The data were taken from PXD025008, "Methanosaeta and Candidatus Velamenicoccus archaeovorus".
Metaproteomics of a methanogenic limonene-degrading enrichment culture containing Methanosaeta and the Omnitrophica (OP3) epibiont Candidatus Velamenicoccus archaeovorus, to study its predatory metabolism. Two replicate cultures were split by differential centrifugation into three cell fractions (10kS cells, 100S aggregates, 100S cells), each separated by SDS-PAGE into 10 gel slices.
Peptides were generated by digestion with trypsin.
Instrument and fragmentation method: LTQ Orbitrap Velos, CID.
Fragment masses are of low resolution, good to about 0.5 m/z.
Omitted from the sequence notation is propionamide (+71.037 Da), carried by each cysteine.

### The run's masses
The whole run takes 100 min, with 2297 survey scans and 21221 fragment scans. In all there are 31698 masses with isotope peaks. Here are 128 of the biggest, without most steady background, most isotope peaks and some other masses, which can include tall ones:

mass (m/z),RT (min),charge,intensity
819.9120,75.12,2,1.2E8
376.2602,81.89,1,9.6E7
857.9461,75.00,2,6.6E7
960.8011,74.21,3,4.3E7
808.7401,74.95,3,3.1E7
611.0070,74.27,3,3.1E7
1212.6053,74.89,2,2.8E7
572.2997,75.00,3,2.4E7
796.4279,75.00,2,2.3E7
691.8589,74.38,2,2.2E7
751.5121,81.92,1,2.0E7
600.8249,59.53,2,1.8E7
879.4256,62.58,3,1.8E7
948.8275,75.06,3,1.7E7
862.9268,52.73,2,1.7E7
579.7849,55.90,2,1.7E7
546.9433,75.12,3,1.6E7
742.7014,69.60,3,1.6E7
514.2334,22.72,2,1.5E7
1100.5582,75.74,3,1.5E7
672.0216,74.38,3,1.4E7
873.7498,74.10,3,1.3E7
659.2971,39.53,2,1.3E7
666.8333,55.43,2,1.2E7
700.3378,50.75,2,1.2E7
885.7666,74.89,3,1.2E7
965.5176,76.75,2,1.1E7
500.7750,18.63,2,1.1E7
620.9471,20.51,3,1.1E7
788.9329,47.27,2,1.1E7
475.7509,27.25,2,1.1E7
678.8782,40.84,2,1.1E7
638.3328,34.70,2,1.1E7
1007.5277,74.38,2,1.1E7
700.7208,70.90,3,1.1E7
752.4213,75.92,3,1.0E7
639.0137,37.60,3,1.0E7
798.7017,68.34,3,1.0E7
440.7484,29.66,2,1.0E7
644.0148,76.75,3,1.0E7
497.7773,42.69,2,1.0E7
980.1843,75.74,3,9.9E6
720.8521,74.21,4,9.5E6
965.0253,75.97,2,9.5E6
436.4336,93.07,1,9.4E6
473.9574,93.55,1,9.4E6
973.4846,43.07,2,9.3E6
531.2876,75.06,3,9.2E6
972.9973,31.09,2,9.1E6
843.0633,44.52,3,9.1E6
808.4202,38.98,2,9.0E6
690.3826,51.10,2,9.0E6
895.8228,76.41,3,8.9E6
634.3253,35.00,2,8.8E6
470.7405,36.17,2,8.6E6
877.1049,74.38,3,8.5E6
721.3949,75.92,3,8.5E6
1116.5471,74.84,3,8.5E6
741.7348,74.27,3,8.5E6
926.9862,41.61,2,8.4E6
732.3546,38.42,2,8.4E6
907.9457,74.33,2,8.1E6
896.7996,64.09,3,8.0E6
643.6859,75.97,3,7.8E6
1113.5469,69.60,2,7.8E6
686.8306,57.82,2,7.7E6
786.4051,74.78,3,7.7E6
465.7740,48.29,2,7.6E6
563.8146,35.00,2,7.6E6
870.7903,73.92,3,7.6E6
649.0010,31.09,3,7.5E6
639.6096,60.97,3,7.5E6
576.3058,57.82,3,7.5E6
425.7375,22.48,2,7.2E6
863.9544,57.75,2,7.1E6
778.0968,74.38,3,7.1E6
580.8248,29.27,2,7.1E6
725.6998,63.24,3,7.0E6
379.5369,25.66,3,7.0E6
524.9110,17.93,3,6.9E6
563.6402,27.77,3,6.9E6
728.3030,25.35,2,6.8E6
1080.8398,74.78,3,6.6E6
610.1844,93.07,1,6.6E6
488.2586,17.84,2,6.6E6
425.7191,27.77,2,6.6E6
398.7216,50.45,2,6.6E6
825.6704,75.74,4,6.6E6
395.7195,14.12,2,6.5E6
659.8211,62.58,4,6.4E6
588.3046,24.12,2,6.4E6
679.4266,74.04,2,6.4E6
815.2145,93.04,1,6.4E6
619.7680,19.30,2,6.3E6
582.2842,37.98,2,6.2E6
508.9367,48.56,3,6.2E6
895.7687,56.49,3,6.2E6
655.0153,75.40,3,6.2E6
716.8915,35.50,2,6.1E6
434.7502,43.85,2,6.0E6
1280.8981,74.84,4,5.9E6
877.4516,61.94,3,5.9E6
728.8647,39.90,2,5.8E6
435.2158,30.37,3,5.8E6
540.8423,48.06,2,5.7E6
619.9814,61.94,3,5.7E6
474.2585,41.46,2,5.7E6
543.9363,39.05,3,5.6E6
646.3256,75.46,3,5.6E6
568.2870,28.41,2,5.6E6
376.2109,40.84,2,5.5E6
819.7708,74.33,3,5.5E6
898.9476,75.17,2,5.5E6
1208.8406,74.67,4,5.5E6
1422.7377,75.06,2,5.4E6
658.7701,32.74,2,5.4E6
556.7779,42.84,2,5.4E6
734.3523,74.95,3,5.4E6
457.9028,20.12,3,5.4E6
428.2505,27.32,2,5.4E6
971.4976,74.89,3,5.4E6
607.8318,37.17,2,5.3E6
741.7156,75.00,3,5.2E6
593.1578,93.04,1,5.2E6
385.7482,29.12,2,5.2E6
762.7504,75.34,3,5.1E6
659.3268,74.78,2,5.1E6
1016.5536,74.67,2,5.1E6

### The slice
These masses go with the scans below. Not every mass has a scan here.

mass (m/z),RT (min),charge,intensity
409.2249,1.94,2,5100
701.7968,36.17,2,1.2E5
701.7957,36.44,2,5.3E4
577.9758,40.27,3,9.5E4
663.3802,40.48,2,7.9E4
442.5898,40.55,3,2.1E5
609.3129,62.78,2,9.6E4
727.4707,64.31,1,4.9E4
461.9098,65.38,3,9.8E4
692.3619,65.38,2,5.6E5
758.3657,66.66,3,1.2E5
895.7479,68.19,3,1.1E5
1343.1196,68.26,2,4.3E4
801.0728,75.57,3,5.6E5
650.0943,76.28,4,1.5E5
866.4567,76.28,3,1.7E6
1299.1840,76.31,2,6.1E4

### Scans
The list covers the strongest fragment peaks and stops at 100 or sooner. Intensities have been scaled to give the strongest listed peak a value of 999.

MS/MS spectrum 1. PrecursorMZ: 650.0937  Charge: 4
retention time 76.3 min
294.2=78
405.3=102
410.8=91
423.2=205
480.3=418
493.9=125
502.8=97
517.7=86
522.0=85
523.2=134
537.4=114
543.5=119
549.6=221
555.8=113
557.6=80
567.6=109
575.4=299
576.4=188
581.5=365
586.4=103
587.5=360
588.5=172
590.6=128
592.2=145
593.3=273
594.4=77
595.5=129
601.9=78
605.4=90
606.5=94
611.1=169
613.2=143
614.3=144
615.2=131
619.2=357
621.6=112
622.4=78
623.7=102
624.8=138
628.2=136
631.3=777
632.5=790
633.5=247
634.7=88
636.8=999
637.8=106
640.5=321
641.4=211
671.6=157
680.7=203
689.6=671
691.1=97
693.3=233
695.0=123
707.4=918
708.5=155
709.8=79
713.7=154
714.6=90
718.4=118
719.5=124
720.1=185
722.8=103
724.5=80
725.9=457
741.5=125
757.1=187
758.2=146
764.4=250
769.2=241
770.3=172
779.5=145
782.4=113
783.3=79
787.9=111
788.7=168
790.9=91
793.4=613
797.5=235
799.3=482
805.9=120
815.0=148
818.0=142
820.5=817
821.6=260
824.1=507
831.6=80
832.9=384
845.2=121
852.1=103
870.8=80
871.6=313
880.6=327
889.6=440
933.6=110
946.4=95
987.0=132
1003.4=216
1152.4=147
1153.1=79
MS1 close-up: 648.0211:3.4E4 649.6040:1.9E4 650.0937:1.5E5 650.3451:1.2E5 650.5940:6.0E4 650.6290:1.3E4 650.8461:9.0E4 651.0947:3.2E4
Peak annotations:
707.4 → y6
820.5 → y7
689.6 → b12^2
824.1 → b15-18^2
799.3 → y21^3
889.6 → b16^2
480.3 → y4
832.9 → b15^2
880.6 → b16-18^2
593.3 → y5
821.6 → y7+i
797.5 → y14^2
1003.4 → b18^2
423.2 → y3
611.1 → y11^2
708.5 → y6+i
782.4 → b14^2
933.6 → y8
601.9 → y11-18^2
294.2 → y2
594.4 → y5+i
Candidate sequences: {"DSSYRPQGIFLLGETLLNLGEFK": "almost certain"}

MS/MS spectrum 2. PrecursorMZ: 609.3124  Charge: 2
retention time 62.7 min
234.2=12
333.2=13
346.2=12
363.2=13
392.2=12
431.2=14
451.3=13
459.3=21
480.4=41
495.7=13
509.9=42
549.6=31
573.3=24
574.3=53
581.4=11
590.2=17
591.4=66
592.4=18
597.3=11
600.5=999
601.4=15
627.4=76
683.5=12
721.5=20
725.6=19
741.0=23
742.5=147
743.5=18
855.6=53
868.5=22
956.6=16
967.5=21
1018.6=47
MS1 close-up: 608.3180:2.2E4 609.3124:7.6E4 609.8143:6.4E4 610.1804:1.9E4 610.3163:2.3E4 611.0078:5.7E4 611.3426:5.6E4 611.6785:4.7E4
Peak annotations:
600.5 → p-18^2
742.5 → y6
627.4 → y5
591.4 → b5
574.3 → b5-17
855.6 → y7
1018.6 → y8
509.9 → y8^2
480.4 → y4
573.3 → b5-18
868.5 → b7-17
459.3 → b4-17
967.5 → b8-17
721.5 → b6-17
592.4 → b5+i
743.5 → y6+i
346.2 → b3-17
Candidate sequences: {"QAYLDFFVSK": "almost certain"}

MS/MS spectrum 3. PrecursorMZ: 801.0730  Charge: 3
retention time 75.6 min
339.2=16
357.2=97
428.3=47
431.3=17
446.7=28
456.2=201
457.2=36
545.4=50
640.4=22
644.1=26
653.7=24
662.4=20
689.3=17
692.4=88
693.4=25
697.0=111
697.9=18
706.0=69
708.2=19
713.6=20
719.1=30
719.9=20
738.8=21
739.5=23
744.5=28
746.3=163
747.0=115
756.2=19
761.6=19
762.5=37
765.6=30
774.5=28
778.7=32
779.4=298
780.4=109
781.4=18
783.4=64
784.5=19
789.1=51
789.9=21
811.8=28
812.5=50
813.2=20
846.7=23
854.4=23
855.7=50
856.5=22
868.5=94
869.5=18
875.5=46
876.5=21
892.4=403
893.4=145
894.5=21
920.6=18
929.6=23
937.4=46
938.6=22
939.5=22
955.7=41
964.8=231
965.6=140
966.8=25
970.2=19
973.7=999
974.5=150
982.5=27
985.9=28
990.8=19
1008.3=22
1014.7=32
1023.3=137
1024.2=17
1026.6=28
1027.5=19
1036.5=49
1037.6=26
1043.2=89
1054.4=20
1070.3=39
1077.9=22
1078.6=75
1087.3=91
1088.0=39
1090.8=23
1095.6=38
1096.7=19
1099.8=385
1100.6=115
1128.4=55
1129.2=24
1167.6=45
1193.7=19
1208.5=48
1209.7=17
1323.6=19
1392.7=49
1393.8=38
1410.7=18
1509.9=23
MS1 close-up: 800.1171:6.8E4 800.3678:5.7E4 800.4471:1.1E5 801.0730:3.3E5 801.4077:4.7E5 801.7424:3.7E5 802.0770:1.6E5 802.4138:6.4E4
Peak annotations: no assignments
Candidate sequences: no reliable match

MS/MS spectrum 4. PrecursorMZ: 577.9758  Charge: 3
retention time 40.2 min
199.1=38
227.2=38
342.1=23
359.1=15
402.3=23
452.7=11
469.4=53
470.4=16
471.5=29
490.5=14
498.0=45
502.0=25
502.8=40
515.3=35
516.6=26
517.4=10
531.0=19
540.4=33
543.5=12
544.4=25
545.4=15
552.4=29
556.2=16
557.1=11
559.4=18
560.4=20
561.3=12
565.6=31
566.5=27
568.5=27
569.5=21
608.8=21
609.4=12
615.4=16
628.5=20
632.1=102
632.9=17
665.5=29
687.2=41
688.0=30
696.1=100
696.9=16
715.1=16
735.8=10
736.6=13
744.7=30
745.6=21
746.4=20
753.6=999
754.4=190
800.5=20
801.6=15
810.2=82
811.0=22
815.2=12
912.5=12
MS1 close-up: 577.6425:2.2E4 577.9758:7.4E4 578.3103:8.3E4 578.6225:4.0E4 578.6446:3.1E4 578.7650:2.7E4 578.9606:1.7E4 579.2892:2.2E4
Peak annotations:
515.3 → y4
665.5 → b12^2
402.3 → y3
608.8 → b11^2
Candidate sequences: {"GLDKVDEQM(ox)ALLVQR at M+1": "about even"}

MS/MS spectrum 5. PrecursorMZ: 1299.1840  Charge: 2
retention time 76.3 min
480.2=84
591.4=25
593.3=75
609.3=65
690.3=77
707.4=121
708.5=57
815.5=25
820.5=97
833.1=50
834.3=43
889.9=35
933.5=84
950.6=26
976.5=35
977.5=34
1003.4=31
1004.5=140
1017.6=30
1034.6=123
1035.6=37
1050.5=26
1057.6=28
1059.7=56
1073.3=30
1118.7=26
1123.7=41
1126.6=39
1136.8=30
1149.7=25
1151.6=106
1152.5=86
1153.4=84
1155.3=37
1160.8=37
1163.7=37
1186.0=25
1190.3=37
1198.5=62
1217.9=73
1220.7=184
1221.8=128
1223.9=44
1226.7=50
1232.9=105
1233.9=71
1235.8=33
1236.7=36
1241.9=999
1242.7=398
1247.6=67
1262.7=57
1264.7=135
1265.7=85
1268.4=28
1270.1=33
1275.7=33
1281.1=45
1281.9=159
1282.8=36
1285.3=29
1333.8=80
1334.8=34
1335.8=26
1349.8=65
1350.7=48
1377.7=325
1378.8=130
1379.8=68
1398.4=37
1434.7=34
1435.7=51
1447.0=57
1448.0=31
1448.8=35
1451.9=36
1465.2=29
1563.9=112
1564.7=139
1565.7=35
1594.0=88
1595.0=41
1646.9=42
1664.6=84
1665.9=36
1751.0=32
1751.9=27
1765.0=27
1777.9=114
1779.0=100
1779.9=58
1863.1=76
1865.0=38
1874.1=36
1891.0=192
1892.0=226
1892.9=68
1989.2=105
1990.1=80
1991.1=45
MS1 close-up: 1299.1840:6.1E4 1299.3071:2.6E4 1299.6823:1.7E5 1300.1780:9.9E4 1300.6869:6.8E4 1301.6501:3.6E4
Same neutral mass as scan 1, at another charge and at about the same time. Recurring here: that scan's y4, y5, y6, y7 and y8.
Peak annotations:
1241.9 → y22^2
1377.7 → b12
1891.0 → b17
1220.7 → y11
1004.5 → b9
1264.7 → b11
1378.8 → b12+i
1221.8 → y11+i
1034.6 → y9
707.4 → y6
1777.9 → b16
1563.9 → b14
1151.6 → b10
1989.2 → y18
1232.9 → y22-18^2
1779.0 → b16+i
820.5 → y7
1594.0 → y14
1152.5 → b10+i
1265.7 → b11+i
480.2 → y4
933.5 → y8
1990.1 → y18+i
1333.8 → y12
690.3 → y6-17
593.3 → y5
1247.6 → b11-17
609.3 → b5
1447.0 → y13
708.5 → y6+i
1646.9 → b15-18
1595.0 → y14+i
1035.6 → y9+i
1163.7 → y10
1236.7 → a11
976.5 → a9
1334.8 → y12+i
1434.7 → b13
1448.0 → y13+i
1017.6 → y9-17
591.4 → b5-18
Candidate sequences: {"DSSYRPQGIFLLGETLLNLGEFK": "almost certain"}

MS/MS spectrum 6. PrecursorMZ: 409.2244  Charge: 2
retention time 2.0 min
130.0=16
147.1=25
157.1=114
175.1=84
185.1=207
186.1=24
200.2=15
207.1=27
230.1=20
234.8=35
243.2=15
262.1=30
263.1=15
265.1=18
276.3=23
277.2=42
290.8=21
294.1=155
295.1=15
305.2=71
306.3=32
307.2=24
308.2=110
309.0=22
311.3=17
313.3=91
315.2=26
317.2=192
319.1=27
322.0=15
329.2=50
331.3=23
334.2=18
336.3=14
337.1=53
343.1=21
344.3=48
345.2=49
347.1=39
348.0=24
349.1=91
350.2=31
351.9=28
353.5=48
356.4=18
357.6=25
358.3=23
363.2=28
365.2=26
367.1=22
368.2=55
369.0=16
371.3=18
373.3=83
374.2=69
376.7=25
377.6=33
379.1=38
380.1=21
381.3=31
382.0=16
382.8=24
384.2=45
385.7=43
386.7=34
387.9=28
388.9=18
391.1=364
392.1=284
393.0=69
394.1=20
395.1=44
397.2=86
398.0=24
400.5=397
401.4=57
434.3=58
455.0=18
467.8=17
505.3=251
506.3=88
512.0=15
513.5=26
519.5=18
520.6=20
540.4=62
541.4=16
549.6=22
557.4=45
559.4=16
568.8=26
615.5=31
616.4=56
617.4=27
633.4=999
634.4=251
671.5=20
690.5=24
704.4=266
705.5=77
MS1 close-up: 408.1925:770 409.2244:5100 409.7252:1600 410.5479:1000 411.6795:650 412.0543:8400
Peak annotations:
633.4 → y6
400.5 → p-18^2
704.4 → y7
634.4 → y6+i
505.3 → y5
185.1 → b2
317.2 → y6^2
157.1 → a2
313.3 → b3
506.3 → y5+i
705.5 → y7+i
305.2 → y3
434.3 → y4
616.4 → y6-17
384.2 → b4
617.4 → y6-17+i
147.1 → y1
671.5 → b7
Candidate sequences: {"IAQAEGTK": "almost certain"}

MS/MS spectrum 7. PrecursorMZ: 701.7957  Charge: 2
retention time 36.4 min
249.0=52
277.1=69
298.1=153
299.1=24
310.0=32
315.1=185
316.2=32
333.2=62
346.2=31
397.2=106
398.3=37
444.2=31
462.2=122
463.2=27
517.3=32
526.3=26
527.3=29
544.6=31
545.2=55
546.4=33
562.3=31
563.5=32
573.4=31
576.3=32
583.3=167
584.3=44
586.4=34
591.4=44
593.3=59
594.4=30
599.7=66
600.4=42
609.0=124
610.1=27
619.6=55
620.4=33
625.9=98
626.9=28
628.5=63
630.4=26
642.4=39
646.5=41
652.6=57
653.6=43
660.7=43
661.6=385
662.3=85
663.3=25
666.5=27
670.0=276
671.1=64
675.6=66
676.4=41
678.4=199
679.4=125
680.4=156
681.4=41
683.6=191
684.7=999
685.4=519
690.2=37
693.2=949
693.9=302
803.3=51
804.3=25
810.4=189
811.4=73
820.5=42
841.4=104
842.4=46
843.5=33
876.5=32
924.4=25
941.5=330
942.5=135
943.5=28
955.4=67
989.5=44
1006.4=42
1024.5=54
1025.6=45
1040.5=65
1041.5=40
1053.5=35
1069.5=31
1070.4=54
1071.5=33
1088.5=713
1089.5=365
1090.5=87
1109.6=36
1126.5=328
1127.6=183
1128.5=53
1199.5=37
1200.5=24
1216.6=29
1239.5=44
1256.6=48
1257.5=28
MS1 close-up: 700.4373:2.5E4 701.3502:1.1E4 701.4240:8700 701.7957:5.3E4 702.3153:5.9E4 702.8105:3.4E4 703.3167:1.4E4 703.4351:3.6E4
Peak annotations:
693.2 → p-18^2
941.5 → b8
1126.5 → y9
678.4 → y5
1127.6 → y9+i
942.5 → b8+i
462.2 → y3
841.4 → y6
277.1 → b2
955.4 → y7
333.2 → y2
545.2 → b5-17
1070.4 → b9
1256.6 → b10
842.4 → y6+i
591.4 → y4
1239.5 → b10-17
1053.5 → b9-17
1071.5 → b9+i
1069.5 → y8
562.3 → b5
1257.5 → b10+i
463.2 → y3+i
924.4 → b8-17
Candidate sequences: {"FEGNNYSEEWK": "almost certain"}

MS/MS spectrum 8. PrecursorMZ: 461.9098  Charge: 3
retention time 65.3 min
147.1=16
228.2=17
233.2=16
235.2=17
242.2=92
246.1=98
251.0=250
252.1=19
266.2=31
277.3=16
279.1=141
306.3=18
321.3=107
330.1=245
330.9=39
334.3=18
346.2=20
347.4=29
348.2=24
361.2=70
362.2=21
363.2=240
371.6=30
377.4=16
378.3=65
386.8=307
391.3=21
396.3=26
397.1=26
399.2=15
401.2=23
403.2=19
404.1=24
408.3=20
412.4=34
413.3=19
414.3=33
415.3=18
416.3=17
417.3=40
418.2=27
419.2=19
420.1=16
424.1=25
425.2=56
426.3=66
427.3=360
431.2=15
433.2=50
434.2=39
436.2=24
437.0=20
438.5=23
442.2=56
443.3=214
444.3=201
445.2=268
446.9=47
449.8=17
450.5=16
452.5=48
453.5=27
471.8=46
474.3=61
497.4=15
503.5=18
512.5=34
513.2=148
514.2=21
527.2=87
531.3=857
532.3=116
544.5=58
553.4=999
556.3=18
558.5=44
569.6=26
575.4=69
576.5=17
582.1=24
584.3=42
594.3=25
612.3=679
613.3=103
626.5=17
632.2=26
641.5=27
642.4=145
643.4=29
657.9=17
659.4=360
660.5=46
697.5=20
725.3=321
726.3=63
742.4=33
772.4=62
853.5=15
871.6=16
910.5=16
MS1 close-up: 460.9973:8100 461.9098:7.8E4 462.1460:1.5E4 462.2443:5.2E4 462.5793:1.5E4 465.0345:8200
Peak annotations:
553.4 → y10^2
531.3 → y5
612.3 → b5
427.3 → b7^2
659.4 → y6
725.3 → b6
386.8 → y7^2
251.0 → a2
330.1 → y6^2
363.2 → b6^2
513.2 → b4
642.4 → y6-17
279.1 → b2
532.3 → y5+i
321.3 → y6-18^2
613.3 → b5+i
246.1 → y2
361.2 → y3
726.3 → b6+i
772.4 → y7
474.3 → y4
442.2 → b3
471.8 → y9^2
660.5 → y6+i
414.3 → a3
643.4 → y6-17+i
594.3 → b5-18
436.2 → y8^2
362.2 → y3+i
514.2 → b4+i
Candidate sequences: {"DYYAVLQGLDVK": "almost certain"}

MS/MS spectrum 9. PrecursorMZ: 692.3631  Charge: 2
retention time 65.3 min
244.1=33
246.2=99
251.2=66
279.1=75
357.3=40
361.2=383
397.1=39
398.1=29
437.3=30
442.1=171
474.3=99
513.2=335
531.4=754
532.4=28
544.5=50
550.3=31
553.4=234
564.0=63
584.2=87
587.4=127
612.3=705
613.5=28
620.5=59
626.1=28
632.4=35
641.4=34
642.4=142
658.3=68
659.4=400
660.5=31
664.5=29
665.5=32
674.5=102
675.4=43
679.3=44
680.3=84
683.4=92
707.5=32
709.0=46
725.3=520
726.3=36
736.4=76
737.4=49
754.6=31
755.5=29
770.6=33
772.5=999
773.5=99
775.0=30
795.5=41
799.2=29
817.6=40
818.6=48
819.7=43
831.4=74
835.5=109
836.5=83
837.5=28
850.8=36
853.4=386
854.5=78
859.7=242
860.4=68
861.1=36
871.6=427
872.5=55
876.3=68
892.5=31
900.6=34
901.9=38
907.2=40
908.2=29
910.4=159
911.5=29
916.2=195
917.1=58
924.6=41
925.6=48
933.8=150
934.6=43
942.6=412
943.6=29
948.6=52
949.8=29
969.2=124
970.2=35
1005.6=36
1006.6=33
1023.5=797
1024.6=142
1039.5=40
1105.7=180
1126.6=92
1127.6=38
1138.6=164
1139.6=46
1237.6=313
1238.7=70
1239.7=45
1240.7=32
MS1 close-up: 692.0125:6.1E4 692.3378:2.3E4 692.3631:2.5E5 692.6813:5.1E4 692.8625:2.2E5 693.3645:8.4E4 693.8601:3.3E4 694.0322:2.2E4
Same neutral mass as scan 8, at another charge and at about the same time. Shared peaks include scan 8's b6, y2, y3, y4, y5, y6, y7 and y10^2.
Peak annotations:
772.5 → y7
1023.5 → b9
531.4 → y5
612.3 → b5
725.3 → b6
871.6 → y8
942.6 → y9
659.4 → y6
853.4 → b7
361.2 → y3
513.2 → b4
1237.6 → b11
553.4 → y10^2
1105.7 → y10
442.1 → b3
1138.6 → b10
910.4 → b8
642.4 → y6-17
1024.6 → b9+i
835.5 → b7-18
474.3 → y4
773.5 → y7+i
246.2 → y2
683.4 → p-18^2
584.2 → a5
279.1 → b2
1238.7 → b11+i
251.2 → a2
872.5 → y8+i
925.6 → y9-17
1139.6 → b10+i
924.6 → y9-18
1005.6 → b9-18
726.3 → b6+i
641.4 → y6-18
660.5 → y6+i
943.6 → y9+i
911.5 → b8+i
532.4 → y5+i
Candidate sequences: {"DYYAVLQGLDVK": "almost certain"}

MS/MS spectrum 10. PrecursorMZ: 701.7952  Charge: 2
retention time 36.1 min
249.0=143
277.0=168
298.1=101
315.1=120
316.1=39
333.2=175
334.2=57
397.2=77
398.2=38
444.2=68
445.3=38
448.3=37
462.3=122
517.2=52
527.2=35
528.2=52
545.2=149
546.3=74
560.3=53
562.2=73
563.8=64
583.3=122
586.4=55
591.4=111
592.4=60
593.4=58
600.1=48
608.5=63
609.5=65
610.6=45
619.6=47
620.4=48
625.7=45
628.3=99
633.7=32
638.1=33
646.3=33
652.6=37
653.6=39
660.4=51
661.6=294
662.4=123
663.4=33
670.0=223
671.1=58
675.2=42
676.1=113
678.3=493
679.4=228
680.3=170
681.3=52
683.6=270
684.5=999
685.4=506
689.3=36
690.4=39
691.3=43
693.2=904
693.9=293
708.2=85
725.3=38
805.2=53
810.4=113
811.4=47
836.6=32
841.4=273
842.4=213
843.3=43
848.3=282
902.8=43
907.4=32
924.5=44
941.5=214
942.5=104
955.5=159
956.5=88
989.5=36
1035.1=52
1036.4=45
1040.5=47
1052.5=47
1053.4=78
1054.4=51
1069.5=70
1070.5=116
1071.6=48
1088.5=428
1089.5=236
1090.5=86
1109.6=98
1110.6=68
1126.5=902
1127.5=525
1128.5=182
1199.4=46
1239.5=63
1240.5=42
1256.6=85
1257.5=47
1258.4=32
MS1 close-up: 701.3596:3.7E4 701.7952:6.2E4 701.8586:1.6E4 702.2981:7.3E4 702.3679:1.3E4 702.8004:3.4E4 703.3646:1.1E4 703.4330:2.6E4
The same precursor as scan 7 and at about the same time. The peaks in common include scan 7's y2, y3, y4, y5, y6, y7, y8 and y9.
Peak annotations:
693.2 → p-18^2
1126.5 → y9
1127.5 → y9+i
678.3 → y5
841.4 → y6
679.4 → y5+i
941.5 → b8
333.2 → y2
277.0 → b2
955.5 → y7
545.2 → b5-17
249.0 → a2
462.3 → y3
1070.5 → b9
591.4 → y4
942.5 → b8+i
628.3 → y10^2
1109.6 → y9-17
956.5 → y7+i
1256.6 → b10
1053.4 → b9-17
562.2 → b5
1069.5 → y8
444.2 → y3-18
1110.6 → y9-17+i
563.8 → y9^2
1239.5 → b10-17
334.2 → b3
1054.4 → b9-17+i
660.4 → y5-18
1071.6 → b9+i
1257.5 → b10+i
1240.5 → b10-17+i
725.3 → b6
448.3 → b4
Candidate sequences: {"FEGNNYSEEWK": "highly likely"}

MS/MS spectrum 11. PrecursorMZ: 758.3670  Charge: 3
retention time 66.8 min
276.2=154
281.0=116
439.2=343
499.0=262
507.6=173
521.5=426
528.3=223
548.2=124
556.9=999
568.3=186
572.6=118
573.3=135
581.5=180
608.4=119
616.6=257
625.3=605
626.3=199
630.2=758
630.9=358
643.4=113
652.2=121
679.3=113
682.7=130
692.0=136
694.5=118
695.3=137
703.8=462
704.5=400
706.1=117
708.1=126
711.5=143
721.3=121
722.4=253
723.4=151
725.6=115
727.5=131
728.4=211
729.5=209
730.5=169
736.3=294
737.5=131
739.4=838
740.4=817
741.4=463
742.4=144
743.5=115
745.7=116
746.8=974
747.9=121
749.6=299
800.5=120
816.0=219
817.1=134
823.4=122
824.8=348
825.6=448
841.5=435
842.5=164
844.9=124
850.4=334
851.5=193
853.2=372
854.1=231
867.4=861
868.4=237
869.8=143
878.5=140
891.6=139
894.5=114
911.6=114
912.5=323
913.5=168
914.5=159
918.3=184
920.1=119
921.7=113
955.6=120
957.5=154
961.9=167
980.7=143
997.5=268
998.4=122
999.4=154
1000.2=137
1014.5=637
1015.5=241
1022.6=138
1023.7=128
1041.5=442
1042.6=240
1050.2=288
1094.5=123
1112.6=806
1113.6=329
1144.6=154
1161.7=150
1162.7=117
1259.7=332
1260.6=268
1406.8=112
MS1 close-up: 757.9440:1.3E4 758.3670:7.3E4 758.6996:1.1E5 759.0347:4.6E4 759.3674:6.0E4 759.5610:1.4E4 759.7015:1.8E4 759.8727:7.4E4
Peak annotations:
556.9 → b11^2
867.4 → y7
739.4 → y6
1112.6 → b11
630.2 → b12^2
1014.5 → y8
625.3 → y5
703.8 → b13^2
1041.5 → b10
841.5 → b8
521.5 → b10^2
853.2 → b16^2
824.8 → b15^2
439.2 → y3
850.4 → y7-17
1259.7 → b12
1113.6 → b11+i
912.5 → b9
1050.2 → b19^2
1260.6 → b12+i
722.4 → y6-17
1015.5 → y8+i
1042.6 → b10+i
868.4 → y7+i
528.3 → b5
728.4 → b7
626.3 → y5+i
851.5 → y7-17+i
568.3 → y4
913.5 → b9+i
842.5 → b8+i
276.2 → y2
1144.6 → y9-17
723.4 → y6-17+i
721.3 → y6-18
894.5 → b9-18
Candidate sequences: {"SPQSQSLLAEAFFQNGEYTR": "almost certain"}

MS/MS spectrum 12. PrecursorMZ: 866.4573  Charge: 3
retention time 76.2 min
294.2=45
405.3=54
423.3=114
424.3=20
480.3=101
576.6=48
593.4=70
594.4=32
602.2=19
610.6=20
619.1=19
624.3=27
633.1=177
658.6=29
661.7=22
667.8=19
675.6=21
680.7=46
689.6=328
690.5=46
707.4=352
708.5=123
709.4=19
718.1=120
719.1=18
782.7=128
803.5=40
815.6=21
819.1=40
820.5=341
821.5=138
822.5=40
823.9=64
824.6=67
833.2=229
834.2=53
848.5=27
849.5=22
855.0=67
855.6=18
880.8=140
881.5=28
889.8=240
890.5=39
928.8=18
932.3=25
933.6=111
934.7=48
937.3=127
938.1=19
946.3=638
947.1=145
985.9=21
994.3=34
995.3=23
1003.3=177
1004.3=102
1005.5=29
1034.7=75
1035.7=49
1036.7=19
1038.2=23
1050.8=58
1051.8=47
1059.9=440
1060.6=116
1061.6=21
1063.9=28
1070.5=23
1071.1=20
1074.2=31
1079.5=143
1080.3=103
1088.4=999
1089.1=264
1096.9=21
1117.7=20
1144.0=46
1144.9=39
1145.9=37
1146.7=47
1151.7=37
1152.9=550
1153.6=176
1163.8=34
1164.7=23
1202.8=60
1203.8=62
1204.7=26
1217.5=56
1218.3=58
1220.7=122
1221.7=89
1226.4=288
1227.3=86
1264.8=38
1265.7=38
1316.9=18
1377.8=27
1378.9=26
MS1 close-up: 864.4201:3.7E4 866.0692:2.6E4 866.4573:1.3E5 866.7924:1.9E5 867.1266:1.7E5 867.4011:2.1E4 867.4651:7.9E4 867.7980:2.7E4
Same neutral mass as scan 5, at another charge and at about the same time. Recurring here: that scan's y4, y5, y6, y7, y8, y9, y10 and y11.
Peak annotations:
1088.4 → b20^2
946.3 → b17^2
1152.9 → b21^2
1059.9 → b19^2
707.4 → y6
820.5 → y7
689.6 → b12^2
1226.4 → b22^2
889.8 → b16^2
833.2 → b15^2
1003.3 → b18^2
633.1 → b11^2
1079.5 → b20-18^2 or b20-17^2
880.8 → b16-18^2
821.5 → y7+i
782.7 → b14^2
708.5 → y6+i
1220.7 → y11
718.1 → b13^2
423.3 → y3
933.6 → y8
480.3 → y4
1221.7 → y11+i
1034.7 → y9
593.4 → y5
405.3 → y3-18
1035.7 → y9+i
934.7 → y8+i
294.2 → y2
803.5 → y7-17
1264.8 → b11
1265.7 → b11+i
1151.7 → b10
1163.8 → y10
594.4 → y5+i
1377.8 → b12
1378.9 → b12+i
1164.7 → y10+i
424.3 → y3+i
Candidate sequences: {"DSSYRPQGIFLLGETLLNLGEFK": "almost certain"}

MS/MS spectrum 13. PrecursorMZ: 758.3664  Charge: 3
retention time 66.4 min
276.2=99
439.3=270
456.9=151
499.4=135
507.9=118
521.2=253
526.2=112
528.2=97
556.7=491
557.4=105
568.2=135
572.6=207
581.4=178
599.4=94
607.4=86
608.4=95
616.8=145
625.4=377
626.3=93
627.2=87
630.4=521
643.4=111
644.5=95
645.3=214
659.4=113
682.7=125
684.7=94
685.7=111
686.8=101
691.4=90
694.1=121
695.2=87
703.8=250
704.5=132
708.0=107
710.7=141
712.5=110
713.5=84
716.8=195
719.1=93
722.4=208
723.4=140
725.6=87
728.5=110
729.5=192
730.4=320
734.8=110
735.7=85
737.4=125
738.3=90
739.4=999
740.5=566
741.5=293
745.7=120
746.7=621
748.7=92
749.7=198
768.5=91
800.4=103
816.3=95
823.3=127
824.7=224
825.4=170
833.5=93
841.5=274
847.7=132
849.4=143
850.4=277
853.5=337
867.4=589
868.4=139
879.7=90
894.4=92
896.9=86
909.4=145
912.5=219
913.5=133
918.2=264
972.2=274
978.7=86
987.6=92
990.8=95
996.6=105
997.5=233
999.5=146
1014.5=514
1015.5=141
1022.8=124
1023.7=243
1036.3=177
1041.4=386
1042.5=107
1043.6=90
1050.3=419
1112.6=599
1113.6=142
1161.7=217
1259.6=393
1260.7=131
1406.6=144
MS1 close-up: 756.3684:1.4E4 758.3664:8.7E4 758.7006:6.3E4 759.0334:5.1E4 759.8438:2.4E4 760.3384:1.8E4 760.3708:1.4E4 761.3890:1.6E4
Same precursor as scan 11 and at about the same time. Shared peaks include scan 11's b19^2, y2, y3, y4, y5, y6, y7 and y8.
Peak annotations:
739.4 → y6
1112.6 → b11
867.4 → y7
740.5 → y6+i
630.4 → b12^2
1014.5 → y8
556.7 → b11^2
1050.3 → b19^2
1259.6 → b12
1041.4 → b10 or b19-18^2
625.4 → y5
853.5 → b16^2
850.4 → y7-17
841.5 → b8
439.3 → y3
918.2 → b17^2
521.2 → b10^2
703.8 → b13^2
997.5 → y8-17
912.5 → b9
1161.7 → y9
722.4 → y6-17
999.5 → b18^2
616.8 → y10^2
849.4 → y7-18
1113.6 → b11+i
1015.5 → y8+i
868.4 → y7+i
568.2 → y4
913.5 → b9+i
1260.7 → b12+i
507.9 → y8^2
728.5 → b7
276.2 → y2
528.2 → b5
626.3 → y5+i
Candidate sequences: {"SPQSQSLLAEAFFQNGEYTR": "almost certain"}

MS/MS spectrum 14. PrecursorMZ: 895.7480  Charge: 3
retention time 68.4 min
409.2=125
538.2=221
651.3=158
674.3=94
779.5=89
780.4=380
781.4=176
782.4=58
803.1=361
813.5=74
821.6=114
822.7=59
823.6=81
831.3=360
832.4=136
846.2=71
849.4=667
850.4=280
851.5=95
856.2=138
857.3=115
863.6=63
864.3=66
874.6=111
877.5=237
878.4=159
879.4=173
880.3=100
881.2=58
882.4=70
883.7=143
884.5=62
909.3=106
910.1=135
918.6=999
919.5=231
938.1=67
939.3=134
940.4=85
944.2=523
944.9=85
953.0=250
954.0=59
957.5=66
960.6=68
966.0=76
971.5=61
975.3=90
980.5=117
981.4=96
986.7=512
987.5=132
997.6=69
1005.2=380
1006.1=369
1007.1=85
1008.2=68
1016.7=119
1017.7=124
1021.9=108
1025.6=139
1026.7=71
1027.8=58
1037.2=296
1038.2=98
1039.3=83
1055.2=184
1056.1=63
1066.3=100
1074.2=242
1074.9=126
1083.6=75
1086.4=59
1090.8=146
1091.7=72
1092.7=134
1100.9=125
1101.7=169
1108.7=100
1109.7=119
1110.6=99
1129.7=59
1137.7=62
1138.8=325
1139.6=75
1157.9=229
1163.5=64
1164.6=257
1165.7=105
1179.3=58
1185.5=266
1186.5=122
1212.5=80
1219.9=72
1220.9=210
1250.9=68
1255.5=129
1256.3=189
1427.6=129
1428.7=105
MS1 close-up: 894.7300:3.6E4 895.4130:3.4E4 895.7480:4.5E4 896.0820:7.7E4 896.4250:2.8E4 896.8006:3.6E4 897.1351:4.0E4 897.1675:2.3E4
Peak annotations:
918.6 → y15^2
849.4 → b8
944.2 → b17-18^2
780.4 → y6
831.3 → b8-18
1138.8 → b20^2
850.4 → b8+i
953.0 → b17^2
1074.2 → b19^2
538.2 → y4
781.4 → y6+i
879.4 → y7
651.3 → y5
1025.6 → y17^2
832.4 → b8-18+i
1255.5 → b22^2 or y10-17
409.2 → y3
1017.7 → b18^2
1109.7 → y9 or b10
980.5 → y8
880.3 → y7+i
975.3 → y16^2
779.5 → b14-18^2 or y13-18^2
966.0 → y16-18^2
Candidate sequences: {"EGYGEVTLPYDSTYETVELEYAR at M+1": "almost certain"}

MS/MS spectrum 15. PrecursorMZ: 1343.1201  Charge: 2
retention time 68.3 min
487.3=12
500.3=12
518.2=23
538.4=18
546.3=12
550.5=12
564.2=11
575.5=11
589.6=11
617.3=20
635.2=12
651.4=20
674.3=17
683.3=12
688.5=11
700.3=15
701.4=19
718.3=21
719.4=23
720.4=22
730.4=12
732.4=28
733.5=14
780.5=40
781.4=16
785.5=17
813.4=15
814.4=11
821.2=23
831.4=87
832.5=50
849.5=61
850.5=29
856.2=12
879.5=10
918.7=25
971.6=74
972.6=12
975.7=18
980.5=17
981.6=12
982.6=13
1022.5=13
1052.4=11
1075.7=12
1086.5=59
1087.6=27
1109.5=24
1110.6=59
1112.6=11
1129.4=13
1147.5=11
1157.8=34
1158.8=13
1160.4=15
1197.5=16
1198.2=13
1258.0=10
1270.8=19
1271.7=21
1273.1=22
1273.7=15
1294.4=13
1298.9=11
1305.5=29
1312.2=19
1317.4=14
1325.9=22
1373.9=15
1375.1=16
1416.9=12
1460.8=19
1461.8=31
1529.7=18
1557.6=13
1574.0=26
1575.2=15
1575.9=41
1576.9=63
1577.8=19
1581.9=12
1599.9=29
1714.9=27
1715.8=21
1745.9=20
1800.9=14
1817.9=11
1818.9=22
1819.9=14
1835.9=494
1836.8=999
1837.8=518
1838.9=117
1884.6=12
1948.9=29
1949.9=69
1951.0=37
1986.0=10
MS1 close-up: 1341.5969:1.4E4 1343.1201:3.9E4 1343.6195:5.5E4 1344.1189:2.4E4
Peak annotations:
1835.9 → y15
831.4 → b8-18
849.5 → b8
832.5 → b8-18+i
780.5 → y6
850.5 → b8+i
1948.9 → y16
518.2 → b5-18
1818.9 → y15-17
718.3 → b7-18
617.3 → b6-18
781.4 → y6+i
1819.9 → y15-17+i
Candidate sequences: {"EGYGEVTLPYDSTYETVELEYAR at M+1": "almost certain"}

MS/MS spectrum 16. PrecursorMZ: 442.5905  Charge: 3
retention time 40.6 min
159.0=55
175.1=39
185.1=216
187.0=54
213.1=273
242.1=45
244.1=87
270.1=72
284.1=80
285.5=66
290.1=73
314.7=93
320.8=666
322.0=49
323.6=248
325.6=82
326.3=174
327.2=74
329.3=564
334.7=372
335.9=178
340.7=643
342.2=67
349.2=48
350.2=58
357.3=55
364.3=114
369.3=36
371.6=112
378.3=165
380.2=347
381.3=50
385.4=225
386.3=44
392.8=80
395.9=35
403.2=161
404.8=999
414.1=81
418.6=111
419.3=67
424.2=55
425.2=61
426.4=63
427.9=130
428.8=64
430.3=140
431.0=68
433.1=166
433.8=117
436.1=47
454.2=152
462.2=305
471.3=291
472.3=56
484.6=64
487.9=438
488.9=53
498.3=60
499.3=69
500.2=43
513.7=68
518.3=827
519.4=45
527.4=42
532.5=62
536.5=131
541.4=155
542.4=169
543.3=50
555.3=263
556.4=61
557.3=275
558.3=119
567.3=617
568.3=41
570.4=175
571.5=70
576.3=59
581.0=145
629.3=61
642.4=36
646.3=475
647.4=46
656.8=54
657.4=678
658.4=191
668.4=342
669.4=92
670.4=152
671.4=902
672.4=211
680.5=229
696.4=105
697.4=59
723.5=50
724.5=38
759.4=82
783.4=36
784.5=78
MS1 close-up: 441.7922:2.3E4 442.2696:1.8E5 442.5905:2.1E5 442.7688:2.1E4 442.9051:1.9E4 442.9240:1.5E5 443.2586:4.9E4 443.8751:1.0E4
Peak annotations:
404.8 → b7^2
518.3 → y4
340.7 → b6^2
567.3 → b5
646.3 → y5
380.2 → y6^2
462.2 → b8^2
323.6 → y5^2
680.5 → b6
403.2 → y3
454.2 → b4
759.4 → y6
284.1 → b5^2
290.1 → y2
647.4 → y5+i
519.4 → y4+i
568.3 → b5+i
175.1 → y1
Candidate sequences: {"RPSLILQDIDR": "almost certain"}

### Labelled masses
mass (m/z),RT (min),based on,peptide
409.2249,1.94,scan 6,IAQAEGTK
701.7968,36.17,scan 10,FEGNNYSEEWK
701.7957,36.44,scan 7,FEGNNYSEEWK
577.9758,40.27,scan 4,GLDKVDEQM(ox)ALLVQR at M+1 (uncertain)
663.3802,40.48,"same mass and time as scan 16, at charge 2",RPSLILQDIDR
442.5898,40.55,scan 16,RPSLILQDIDR
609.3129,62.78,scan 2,QAYLDFFVSK
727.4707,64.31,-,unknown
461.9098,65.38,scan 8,DYYAVLQGLDVK
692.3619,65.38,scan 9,DYYAVLQGLDVK
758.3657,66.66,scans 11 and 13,SPQSQSLLAEAFFQNGEYTR
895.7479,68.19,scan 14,EGYGEVTLPYDSTYETVELEYAR at M+1
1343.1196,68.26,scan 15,EGYGEVTLPYDSTYETVELEYAR at M+1
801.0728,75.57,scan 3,unknown
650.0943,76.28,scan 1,DSSYRPQGIFLLGETLLNLGEFK
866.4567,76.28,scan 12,DSSYRPQGIFLLGETLLNLGEFK
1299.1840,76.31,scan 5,DSSYRPQGIFLLGETLLNLGEFK